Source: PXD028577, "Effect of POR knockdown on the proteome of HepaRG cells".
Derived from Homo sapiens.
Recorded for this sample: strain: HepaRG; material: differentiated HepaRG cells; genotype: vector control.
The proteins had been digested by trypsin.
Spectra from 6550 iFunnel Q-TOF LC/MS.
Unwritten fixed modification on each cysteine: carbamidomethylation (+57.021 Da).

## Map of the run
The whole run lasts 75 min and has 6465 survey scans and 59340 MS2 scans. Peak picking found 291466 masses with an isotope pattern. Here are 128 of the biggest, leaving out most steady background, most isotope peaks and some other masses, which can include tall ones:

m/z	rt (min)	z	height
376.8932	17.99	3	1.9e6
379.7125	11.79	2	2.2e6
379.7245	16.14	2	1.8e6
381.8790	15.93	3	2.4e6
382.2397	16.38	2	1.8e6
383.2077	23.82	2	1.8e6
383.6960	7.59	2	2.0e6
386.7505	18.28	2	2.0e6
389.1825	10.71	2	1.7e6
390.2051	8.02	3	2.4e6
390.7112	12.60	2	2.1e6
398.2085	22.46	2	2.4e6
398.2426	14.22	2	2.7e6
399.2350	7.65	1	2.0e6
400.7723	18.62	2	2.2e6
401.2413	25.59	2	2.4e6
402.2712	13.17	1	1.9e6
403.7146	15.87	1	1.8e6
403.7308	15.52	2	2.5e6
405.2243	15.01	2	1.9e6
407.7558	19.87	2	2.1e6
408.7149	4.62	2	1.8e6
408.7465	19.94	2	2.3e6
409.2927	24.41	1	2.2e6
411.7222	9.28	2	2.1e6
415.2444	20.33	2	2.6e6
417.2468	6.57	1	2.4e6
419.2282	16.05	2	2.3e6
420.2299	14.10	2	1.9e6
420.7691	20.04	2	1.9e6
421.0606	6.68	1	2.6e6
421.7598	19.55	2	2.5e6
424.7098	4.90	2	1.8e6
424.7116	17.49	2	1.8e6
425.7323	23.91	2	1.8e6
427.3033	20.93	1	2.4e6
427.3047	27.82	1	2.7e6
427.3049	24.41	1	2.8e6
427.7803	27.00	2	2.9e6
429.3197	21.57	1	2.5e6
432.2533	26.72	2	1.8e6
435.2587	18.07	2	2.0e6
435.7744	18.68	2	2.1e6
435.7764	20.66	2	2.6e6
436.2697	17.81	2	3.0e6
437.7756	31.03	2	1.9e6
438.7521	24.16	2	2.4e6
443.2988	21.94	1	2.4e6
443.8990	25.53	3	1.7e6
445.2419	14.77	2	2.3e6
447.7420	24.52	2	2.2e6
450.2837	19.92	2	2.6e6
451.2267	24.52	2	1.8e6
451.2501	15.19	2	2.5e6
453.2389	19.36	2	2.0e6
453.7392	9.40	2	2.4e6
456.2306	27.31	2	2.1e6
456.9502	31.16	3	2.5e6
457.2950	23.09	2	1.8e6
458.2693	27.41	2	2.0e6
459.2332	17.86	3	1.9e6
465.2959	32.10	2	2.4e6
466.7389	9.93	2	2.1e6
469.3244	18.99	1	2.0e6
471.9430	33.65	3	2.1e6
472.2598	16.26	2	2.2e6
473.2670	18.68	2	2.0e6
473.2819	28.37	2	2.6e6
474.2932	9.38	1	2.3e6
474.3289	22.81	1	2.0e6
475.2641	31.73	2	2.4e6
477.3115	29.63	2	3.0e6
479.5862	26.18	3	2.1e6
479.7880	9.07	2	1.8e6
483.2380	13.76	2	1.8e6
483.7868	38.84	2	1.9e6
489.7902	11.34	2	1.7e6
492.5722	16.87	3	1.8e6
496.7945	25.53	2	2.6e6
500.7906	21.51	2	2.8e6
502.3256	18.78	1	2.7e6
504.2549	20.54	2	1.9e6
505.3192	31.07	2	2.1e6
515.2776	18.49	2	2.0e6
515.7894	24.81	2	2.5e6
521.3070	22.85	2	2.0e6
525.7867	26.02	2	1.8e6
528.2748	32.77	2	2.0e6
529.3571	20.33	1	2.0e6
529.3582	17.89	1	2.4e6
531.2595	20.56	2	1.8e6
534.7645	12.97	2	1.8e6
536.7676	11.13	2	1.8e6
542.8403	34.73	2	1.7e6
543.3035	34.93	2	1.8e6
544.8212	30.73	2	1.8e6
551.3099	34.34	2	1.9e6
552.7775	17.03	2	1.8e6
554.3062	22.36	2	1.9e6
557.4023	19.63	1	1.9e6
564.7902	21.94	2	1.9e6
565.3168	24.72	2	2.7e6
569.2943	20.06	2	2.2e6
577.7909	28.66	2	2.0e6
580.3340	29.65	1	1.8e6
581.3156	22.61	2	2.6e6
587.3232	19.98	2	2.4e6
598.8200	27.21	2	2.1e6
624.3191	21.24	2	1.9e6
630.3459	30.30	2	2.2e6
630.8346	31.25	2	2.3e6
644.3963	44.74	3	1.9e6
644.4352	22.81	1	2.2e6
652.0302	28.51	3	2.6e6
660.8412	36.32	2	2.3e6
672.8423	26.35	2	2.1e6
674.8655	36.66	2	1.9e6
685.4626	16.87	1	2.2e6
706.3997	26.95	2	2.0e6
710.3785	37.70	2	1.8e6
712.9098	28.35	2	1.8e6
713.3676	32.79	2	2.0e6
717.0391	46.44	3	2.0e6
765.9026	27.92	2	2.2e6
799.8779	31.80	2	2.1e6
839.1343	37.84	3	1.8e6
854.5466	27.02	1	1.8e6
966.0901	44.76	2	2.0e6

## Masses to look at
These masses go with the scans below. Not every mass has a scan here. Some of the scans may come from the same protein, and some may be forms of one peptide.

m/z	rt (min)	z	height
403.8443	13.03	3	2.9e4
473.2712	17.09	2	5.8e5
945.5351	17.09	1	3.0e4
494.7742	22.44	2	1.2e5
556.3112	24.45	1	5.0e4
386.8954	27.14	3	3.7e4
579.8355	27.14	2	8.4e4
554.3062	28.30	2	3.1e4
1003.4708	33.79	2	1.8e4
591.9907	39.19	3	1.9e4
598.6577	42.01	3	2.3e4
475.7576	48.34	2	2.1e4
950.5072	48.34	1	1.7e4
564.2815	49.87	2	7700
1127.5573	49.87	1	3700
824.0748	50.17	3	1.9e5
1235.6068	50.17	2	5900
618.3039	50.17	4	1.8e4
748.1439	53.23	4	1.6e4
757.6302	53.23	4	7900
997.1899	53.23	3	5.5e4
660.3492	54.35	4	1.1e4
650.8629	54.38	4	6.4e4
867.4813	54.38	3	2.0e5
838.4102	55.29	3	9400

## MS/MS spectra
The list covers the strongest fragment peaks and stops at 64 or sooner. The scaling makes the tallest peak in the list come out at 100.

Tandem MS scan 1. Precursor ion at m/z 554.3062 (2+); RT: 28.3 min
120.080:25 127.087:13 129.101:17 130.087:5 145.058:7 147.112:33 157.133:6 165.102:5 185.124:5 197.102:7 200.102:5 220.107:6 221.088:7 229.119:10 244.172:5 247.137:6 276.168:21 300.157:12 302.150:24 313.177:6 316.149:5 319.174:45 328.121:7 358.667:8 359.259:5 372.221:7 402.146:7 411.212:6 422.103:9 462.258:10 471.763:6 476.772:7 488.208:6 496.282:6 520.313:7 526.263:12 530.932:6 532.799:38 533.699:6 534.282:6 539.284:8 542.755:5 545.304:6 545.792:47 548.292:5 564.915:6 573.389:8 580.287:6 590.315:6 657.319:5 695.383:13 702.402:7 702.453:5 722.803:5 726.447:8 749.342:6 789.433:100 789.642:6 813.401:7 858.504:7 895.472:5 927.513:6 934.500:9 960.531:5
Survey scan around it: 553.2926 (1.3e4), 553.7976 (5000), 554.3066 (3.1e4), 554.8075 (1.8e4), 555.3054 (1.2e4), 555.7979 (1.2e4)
Peak annotations: 120.08 Imm-F | 129.10 y1-H2O | 130.09 y1-NH3 | 147.11 y1 | 229.12 internal LD | 302.15 b2-NH3 | 316.15 internal SLD | 319.17 b2 | 359.26 y3 | 372.22 internal K[Carbamyl]SL | 471.76 y8-H2O^2 | 545.30 prec-H2O^2 | 545.79 prec-NH3^2 | 702.40 y6 | 749.34 b6 | 789.43 y7 | 960.53 y8
What it could be:
#1 FK[Carbamyl]SLDDVIK [very likely, 90%]

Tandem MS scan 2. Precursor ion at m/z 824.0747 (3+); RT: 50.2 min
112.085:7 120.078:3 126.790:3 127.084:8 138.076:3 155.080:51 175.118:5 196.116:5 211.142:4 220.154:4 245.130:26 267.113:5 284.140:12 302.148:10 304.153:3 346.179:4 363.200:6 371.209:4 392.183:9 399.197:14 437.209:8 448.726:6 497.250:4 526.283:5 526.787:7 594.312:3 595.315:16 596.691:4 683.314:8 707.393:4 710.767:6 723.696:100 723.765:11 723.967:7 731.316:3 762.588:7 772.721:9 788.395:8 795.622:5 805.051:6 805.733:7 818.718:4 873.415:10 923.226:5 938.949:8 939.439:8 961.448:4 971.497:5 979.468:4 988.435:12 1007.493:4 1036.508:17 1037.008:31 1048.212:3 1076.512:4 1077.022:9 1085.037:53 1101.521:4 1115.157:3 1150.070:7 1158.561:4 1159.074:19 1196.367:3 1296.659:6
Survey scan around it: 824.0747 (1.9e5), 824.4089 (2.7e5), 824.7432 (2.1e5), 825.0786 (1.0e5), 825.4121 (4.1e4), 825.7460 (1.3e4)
Peak annotations: 112.09 Imm-R-NH3 | 120.08 Imm-F | 127.08 a2 | 155.08 b2 | 175.12 y1 | 284.14 b3-H2O | 302.15 b3 | 371.21 a4 | 399.20 b4 | 437.21 y6^2 | 497.25 internal PVWN | 595.32 b6 | 683.31 y10^2 | 788.40 y12^2 | 873.42 y6 | 979.47 y15-NH3^2 | 988.44 y7 | 1036.51 y16^2 | 1037.01 y16^2+i | 1076.51 y17-NH3^2 | 1077.02 y17-NH3^2+i | 1085.04 y17^2 | 1101.52 y8 | 1150.07 y18-NH3^2 | 1158.56 y18^2
What it could be:
#1 GPFPPVWNPITYLDHNNFWR [near certain, 99%]

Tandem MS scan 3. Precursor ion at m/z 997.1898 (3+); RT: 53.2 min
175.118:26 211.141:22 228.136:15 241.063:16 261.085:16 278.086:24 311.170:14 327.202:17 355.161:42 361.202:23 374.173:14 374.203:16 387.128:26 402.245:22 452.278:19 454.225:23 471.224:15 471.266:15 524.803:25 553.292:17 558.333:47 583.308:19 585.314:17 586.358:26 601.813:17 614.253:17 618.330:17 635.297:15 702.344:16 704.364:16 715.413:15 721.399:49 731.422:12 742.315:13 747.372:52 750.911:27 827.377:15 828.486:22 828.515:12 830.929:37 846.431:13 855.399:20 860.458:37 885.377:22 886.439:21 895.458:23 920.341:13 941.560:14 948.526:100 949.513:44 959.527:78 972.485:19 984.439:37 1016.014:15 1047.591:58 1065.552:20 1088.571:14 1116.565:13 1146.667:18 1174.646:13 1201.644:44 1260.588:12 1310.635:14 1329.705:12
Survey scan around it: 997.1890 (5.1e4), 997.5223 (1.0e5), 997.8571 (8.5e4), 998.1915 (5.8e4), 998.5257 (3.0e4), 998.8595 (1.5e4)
Peak annotations: 175.12 y1 | 228.14 internal QV | 327.20 internal QVV | 355.16 internal PEQ | 361.20 y6^2 | 374.17 b3 | 402.25 y3 | 454.23 internal PEQV | 471.22 b4 | 558.33 y5 | 586.36 internal PIYLV | 704.36 y6-NH3 | 721.40 y6 | 747.37 b6 | 750.91 y14^2 | 830.93 y15^2 | 860.46 b7 | 886.44 y16-NH3^2 | 948.53 y9 | 959.53 b8 | 1016.01 y18^2 | 1047.59 y10 | 1065.55 y19^2 | 1088.57 b9 | 1146.67 y11 | 1201.64 b10 | 1329.71 b11
What it could be:
#1 LMEPIYLVEIQCPEQVVGGIYGVLNR [near certain, 99%]

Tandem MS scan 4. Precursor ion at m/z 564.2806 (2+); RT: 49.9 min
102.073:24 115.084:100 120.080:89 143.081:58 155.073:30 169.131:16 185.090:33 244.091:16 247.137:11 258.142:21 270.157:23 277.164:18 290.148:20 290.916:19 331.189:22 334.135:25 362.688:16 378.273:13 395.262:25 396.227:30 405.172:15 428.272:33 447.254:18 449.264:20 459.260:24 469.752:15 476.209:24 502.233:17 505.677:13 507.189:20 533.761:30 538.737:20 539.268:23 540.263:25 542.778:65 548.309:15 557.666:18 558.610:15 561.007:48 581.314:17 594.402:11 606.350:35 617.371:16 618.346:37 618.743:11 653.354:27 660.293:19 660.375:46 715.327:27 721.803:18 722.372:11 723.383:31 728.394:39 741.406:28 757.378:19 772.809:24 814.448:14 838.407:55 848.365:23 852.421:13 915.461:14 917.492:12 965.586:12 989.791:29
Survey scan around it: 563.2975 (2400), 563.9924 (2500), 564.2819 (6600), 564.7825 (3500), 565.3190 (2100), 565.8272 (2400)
Peak annotations: 115.08 a1 | 120.08 Imm-F | 143.08 b1 | 290.15 b2 | 334.14 internal FDA | 405.17 b3 | 476.21 b4 | 539.27 y4 | 723.38 y6 | 838.41 y7
What it could be:
#1 [Carbamyl]-VFDAIMNFK [very likely, 85%]
#2 another sequence or form [long shot, 15%]

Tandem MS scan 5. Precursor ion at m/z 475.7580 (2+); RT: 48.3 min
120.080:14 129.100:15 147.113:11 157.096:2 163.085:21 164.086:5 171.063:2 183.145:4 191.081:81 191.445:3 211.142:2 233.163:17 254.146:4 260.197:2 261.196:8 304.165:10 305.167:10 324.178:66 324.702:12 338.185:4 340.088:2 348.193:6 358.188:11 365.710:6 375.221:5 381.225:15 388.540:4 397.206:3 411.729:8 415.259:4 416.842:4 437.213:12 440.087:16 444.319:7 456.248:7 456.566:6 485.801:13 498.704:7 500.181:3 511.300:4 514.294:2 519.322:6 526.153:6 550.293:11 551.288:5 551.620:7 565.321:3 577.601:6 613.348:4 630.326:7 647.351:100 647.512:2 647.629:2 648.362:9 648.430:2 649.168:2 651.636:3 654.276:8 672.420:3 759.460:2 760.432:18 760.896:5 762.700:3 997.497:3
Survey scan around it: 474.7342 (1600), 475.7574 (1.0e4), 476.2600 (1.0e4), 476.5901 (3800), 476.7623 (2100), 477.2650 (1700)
Peak annotations: 120.08 Imm-F | 163.09 a1 | 191.08 b1 | 211.14 internal LP | 304.17 b2 | 324.18 y5^2 | 437.21 y3 | 514.29 b4 | 550.29 y4 | 630.33 y5-NH3 | 647.35 y5 | 760.43 y6
What it could be:
#1 [Carbamyl]-FLPLFDR [very likely, 90%]

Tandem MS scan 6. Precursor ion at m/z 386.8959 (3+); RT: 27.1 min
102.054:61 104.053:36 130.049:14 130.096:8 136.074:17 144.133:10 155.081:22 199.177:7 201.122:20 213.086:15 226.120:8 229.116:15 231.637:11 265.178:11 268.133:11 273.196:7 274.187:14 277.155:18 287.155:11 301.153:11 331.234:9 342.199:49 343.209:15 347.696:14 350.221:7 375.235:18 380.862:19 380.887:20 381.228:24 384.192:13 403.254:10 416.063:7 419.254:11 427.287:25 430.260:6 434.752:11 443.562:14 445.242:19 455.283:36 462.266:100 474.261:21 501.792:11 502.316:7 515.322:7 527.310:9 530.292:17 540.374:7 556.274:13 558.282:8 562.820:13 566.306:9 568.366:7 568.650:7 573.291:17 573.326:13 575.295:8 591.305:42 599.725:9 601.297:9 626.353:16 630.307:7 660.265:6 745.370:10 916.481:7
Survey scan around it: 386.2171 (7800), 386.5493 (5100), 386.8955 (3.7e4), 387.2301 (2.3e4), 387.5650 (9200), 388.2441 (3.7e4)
Peak annotations: 102.05 Imm-E | 199.18 a2 | 231.64 y4^2 | 342.20 b3 | 375.24 y3 | 380.89 prec-H2O^3 | 427.29 a4 | 455.28 b4 | 462.27 y4 | 540.37 a5 | 568.37 b5 | 573.29 y5-H2O | 591.31 y5
What it could be:
#1 ILDLIESGKK[Carbamyl] [very likely, 85%]
#2 ILDLIESGK[Carbamyl]K [long shot, 5%]
The doubt is over which residue is modified.

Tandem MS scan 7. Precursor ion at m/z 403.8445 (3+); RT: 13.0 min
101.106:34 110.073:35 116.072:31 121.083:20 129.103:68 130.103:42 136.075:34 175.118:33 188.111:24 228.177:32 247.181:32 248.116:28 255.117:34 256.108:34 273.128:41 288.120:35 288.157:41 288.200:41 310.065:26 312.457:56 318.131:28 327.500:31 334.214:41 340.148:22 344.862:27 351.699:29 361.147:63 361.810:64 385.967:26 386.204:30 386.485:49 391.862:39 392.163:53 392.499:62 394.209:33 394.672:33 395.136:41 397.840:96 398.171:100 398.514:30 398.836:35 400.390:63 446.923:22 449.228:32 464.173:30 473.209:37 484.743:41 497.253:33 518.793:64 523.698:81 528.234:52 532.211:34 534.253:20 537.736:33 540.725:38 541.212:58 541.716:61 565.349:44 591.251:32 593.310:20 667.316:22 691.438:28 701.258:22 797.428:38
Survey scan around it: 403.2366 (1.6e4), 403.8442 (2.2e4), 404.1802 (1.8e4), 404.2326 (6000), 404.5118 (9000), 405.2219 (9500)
Peak annotations: no assignments
What it could be: none found

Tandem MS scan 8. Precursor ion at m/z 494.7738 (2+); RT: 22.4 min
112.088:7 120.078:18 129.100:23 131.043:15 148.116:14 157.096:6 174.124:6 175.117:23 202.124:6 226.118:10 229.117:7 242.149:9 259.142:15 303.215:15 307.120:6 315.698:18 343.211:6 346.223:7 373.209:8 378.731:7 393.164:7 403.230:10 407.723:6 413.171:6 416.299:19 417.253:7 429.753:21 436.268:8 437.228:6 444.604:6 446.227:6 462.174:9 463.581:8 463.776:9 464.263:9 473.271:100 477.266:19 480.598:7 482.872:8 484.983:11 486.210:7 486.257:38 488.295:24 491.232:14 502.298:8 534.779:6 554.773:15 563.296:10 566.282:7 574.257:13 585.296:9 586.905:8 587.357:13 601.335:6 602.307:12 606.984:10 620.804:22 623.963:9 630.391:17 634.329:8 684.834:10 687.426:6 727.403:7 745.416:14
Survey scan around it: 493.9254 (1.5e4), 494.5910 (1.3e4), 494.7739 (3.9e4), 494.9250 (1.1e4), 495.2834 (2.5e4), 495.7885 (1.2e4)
Peak annotations: 131.04 b1 | 175.12 y1 | 226.12 b2-H2O | 303.22 y2 | 315.70 y5^2 | 373.21 y6^2 | 407.72 b7^2 | 416.30 y3 | 429.75 y7^2 | 486.26 prec-NH3^2 | 630.39 y5 | 727.40 y6-H2O | 745.42 y6
What it could be:
#1 [Carbamyl]-SLDDVIKR [very likely, 90%]

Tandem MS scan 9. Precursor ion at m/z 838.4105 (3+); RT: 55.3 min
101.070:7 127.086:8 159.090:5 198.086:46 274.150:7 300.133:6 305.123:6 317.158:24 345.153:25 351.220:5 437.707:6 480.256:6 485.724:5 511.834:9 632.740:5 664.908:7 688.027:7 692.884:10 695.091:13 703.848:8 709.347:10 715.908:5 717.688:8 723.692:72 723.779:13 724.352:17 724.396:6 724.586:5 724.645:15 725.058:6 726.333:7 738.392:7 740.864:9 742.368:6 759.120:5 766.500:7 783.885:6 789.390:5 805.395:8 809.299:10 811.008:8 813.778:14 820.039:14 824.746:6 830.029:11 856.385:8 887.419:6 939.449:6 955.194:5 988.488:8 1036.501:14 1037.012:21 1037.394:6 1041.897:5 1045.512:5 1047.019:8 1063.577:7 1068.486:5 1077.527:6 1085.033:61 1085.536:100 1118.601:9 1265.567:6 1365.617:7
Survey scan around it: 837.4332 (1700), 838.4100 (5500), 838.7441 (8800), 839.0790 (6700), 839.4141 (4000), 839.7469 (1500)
Peak annotations: 159.09 Imm-W | 198.09 b2 | 317.16 a3 | 345.15 b3 | 480.26 internal PPVW | 723.69 y17^3 | 856.39 y6-NH3 | 1036.50 y16^2 | 1068.49 b18-NH3^2 | 1085.03 y17^2 | 1085.54 y17^2+i | 1365.62 y10
What it could be:
#1 [Carbamyl]-GPFPPVWNPITYLDHNNFWR [long shot, 35%]
#2 another sequence or form [likely, 65%]

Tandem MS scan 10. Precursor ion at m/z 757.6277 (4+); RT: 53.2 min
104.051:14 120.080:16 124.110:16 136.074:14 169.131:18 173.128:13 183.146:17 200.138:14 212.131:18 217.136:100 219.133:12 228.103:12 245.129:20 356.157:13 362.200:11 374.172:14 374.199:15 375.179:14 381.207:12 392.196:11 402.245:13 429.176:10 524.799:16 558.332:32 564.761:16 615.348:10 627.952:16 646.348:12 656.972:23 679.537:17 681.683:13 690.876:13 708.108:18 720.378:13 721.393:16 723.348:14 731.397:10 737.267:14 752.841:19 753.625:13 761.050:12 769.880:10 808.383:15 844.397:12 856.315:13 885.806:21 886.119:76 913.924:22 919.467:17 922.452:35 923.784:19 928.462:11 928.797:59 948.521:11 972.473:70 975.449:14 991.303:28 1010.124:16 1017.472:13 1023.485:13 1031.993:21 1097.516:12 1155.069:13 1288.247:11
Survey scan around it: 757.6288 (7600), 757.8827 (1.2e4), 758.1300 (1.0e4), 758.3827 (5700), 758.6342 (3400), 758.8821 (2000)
Peak annotations: 104.05 Imm-M | 136.07 Imm-Y | 217.14 a2 | 245.13 b2 | 356.16 b3-H2O | 374.17 b3 | 402.25 y3 | 558.33 y5 | 721.39 y6 | 769.88 y14^2 | 913.92 y16^2 | 948.52 y9
What it could be:
#1 LMEPIYLVEIQCPEQVVGGIYGVLNR, carrying a calcium ion in place of two protons (+37.947 Da) at an undetermined site [toss-up, 40%]
#2 another sequence or form [toss-up, 60%]

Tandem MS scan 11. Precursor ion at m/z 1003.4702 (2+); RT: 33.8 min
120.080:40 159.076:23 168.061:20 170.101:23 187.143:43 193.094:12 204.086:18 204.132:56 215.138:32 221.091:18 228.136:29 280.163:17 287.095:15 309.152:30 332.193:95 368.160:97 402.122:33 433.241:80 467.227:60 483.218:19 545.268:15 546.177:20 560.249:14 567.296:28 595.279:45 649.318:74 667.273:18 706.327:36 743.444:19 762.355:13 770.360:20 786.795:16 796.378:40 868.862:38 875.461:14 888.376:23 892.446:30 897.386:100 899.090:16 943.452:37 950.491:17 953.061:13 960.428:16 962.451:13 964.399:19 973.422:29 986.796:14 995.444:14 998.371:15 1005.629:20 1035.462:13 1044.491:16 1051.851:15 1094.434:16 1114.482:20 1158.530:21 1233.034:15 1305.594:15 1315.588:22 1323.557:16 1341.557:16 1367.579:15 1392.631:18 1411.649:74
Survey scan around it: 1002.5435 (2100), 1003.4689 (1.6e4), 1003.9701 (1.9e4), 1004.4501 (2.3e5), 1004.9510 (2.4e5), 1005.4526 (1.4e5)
Peak annotations: 120.08 Imm-F | 193.09 a2 | 221.09 b2 | 368.16 b3 | 467.23 b4 | 595.28 b5 | 667.27 y5 | 706.33 y12^2 | 770.36 y13^2 | 892.45 b8 | 1114.48 y9 | 1411.65 y12
What it could be:
#1 GYFVQPTVFSNVTDEM[Oxidation]R [very likely, 90%]

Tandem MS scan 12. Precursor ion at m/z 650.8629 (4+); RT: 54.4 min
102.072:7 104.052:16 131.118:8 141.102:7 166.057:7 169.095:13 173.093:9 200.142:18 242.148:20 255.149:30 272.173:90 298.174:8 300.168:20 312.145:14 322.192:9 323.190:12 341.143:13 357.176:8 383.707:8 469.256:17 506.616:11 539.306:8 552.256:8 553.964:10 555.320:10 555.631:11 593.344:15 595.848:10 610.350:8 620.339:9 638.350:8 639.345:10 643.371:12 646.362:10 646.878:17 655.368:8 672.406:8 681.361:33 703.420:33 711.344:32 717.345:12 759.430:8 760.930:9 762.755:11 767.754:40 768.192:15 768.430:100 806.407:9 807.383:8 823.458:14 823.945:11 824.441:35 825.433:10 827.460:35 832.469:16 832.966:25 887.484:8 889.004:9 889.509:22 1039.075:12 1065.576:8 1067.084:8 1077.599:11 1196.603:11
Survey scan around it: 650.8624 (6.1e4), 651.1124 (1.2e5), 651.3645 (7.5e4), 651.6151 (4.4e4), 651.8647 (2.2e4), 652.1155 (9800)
Peak annotations: 104.05 Imm-M | 141.10 internal PA-CO | 169.10 internal PA | 173.09 internal TA | 242.15 internal LQ | 272.17 a2 | 298.17 internal LPS | 300.17 b2 | 322.19 y6^2 | 341.14 internal PAGD | 357.18 internal GDAL | 539.31 y10^2 | 555.32 y15^3 | 595.85 y11^2 | 643.37 y6 | 646.36 y12^2 | 711.34 b7 | 759.43 y14-H2O^2 | 767.75 y22^3 | 768.43 y14^2 | 806.41 b8-H2O | 823.46 y15-H2O^2 | 823.95 y15-NH3^2 | 824.44 b8 | 827.46 y8 | 832.47 y15^2 | 832.97 y15^2+i | 887.48 b16^2 | 889.00 y16^2 | 1065.58 b10 | 1067.08 y20^2 | 1077.60 y10 | 1196.60 b11
What it could be:
#1 WLPAGDALLQMITIHLPSPVTAQK [near certain, 99%]

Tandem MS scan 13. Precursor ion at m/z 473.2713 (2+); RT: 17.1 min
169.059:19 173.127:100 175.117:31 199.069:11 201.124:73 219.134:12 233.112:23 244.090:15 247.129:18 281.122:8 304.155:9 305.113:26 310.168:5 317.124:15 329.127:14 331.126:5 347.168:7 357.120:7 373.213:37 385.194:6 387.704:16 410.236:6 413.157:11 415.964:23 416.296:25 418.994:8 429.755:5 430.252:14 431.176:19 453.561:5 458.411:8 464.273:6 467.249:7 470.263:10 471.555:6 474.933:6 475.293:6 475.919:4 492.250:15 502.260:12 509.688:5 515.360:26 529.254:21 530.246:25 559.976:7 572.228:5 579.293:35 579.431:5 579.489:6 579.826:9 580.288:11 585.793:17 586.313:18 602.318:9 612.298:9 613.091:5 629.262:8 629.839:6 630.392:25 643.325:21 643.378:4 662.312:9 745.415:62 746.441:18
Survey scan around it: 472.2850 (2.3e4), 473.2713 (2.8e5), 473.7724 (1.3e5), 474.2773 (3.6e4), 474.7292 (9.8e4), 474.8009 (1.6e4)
Against scan 8, this peptide measures about 43.00 Da lighter. Shared peaks include that scan's y1, y3, y5, y6, y6^2 and y7^2.
Peak annotations: 173.13 a2 | 175.12 y1 | 201.12 b2 | 373.21 y6^2 | 416.30 y3 | 429.76 y7^2 | 431.18 b4 | 464.27 prec-H2O^2 | 515.36 y4 | 530.25 b5 | 630.39 y5 | 643.33 b6 | 745.42 y6
What it could be:
#1 SLDDVIKR [near certain, 99%]

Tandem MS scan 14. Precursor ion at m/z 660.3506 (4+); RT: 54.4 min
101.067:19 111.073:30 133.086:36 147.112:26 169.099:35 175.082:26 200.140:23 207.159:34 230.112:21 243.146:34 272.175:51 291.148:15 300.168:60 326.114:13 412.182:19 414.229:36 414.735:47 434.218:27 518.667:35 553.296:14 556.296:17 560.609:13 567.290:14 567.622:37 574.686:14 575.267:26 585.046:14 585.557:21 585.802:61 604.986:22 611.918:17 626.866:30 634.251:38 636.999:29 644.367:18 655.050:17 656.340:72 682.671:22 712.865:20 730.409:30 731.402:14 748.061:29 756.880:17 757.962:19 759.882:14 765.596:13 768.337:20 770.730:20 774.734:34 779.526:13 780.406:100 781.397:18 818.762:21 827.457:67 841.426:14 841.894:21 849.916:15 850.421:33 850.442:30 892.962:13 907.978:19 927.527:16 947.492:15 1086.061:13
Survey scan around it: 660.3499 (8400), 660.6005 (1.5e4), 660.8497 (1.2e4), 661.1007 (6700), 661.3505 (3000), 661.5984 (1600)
Peak annotations: 147.11 y1 | 272.18 a2 | 300.17 b2 | 414.23 y8^2 | 553.30 internal PSPVTA | 585.56 y22^4 | 730.41 y7 | 748.06 y21^3 | 780.41 y22^3 | 827.46 y8 | 849.92 b15^2 | 1086.06 y20^2
What it could be:
#1 WLPAGDALLQMITIHLPSPVTAQK with a potassium ion in place of a proton (+37.956 Da); the site is not settled [toss-up, 40%]
#2 another sequence or form [toss-up, 60%]

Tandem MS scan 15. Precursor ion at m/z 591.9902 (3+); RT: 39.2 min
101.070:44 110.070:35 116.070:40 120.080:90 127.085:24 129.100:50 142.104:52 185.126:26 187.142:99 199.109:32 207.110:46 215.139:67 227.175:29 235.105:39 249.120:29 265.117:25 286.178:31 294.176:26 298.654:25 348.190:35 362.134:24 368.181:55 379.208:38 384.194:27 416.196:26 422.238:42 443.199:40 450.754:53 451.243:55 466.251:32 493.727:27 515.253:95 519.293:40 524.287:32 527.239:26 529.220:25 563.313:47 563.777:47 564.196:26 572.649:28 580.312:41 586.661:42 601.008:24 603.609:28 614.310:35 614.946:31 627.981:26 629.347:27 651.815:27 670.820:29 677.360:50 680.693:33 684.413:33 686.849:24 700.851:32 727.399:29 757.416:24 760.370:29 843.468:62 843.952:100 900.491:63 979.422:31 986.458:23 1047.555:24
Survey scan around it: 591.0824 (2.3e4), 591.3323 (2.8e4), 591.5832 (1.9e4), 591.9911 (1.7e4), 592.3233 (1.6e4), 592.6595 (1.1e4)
Peak annotations: 101.07 Imm-Q | 120.08 Imm-F | 129.10 y1-H2O | 185.13 b2 | 298.65 b5-H2O^2 | 422.24 y7^2 | 450.75 y8^2 | 466.25 b8^2 | 519.29 y4 | 524.29 y9^2 | 614.31 b5 | 700.85 y12-H2O^2 | 727.40 b6 | 843.47 y7 | 900.49 y8 | 1047.56 y9
What it could be:
#1 IAK[Carbamyl]EEIFGPVQQIMK [long shot, 35%]
#2 another sequence or form [likely, 65%]

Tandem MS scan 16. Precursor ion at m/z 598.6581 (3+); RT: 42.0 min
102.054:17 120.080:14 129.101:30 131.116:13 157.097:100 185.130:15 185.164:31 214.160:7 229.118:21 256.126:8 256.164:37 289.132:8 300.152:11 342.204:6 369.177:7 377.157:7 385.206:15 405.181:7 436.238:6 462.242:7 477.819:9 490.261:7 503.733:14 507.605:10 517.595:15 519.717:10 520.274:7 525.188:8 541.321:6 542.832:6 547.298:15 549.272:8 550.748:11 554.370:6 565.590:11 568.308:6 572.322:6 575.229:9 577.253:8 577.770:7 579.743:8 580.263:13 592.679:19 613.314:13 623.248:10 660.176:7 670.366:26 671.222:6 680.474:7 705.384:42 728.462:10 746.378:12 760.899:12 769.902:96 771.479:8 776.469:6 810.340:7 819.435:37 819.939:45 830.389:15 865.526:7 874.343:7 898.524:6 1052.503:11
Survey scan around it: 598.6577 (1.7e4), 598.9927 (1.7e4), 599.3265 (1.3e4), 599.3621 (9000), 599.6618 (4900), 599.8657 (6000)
Peak annotations: 102.05 Imm-E | 129.10 a1 | 157.10 b1 | 185.13 internal AL | 229.12 internal VE | 256.16 b2 | 300.15 internal VEA | 385.21 b3 | 613.31 y10^2 | 705.38 y12^2 | 728.46 y6 | 760.90 y13-H2O^2 | 769.90 y13^2 | 819.44 y14^2 | 819.94 y14^2+i | 865.53 y7
What it could be:
#1 [Carbamyl]-LVEALCAEHQINLIK [long shot, 35%]
#2 another sequence or form [likely, 65%]

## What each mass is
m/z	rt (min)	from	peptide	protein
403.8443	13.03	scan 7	not assigned	-
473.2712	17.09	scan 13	SLDDVIKR	ALDH1A1
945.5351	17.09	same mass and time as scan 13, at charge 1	SLDDVIKR	ALDH1A1
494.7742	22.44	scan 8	[Carbamyl]-SLDDVIKR	ALDH1A1
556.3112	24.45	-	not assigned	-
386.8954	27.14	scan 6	ILDLIESGKK[Carbamyl] (site uncertain)	ALDH1A1
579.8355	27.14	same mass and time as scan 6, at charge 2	ILDLIESGKK[Carbamyl] (site uncertain)	ALDH1A1
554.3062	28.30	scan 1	FK[Carbamyl]SLDDVIK	ALDH1A1
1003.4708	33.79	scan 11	GYFVQPTVFSNVTDEM[Oxidation]R	ALDH1A1
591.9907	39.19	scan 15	IAK[Carbamyl]EEIFGPVQQIMK (only a guess)	ALDH1A1, if the peptide is right
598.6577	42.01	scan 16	[Carbamyl]-LVEALCAEHQINLIK (only a guess)	RPS12, if the peptide is right
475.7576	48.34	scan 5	[Carbamyl]-FLPLFDR	HSPE1
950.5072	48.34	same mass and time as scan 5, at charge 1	[Carbamyl]-FLPLFDR	HSPE1
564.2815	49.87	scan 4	[Carbamyl]-VFDAIMNFK	EEF2
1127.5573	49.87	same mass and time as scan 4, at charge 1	[Carbamyl]-VFDAIMNFK	EEF2
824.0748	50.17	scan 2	GPFPPVWNPITYLDHNNFWR	MAOB
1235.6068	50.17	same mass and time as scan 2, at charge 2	GPFPPVWNPITYLDHNNFWR	MAOB
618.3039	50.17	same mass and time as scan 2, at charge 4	GPFPPVWNPITYLDHNNFWR	MAOB
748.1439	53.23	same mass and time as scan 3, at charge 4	LMEPIYLVEIQCPEQVVGGIYGVLNR	EEF2
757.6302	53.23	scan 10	LMEPIYLVEIQCPEQVVGGIYGVLNR + a calcium ion in place of two protons (+37.947 Da) (site open) (only a guess)	EEF2, if the peptide is right
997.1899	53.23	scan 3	LMEPIYLVEIQCPEQVVGGIYGVLNR	EEF2
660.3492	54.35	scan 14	WLPAGDALLQMITIHLPSPVTAQK with a potassium ion in place of a proton (+37.956 Da); the site is not settled (only a guess)	EEF2, if the peptide is right
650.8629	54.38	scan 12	WLPAGDALLQMITIHLPSPVTAQK	EEF2
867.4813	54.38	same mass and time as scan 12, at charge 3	WLPAGDALLQMITIHLPSPVTAQK	EEF2
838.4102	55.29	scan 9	[Carbamyl]-GPFPPVWNPITYLDHNNFWR (only a guess)	MAOB, if the peptide is right

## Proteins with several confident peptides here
- Scans 1, 6, 8, 11 and 13: 4 peptides of Aldehyde dehydrogenase 1A1 (ALDH1A1, P00352). These scans cover residues 354-363, 379-395 and 411-420 of its 501 residues. Scan 15 may belong here too.
- Scans 3, 4 and 12: 3 peptides of Elongation factor 2 (EEF2, P13639). These scans cover residues 300-308, 343-366 and 740-765 of its 858 residues. Scans 10 and 14 may belong here too.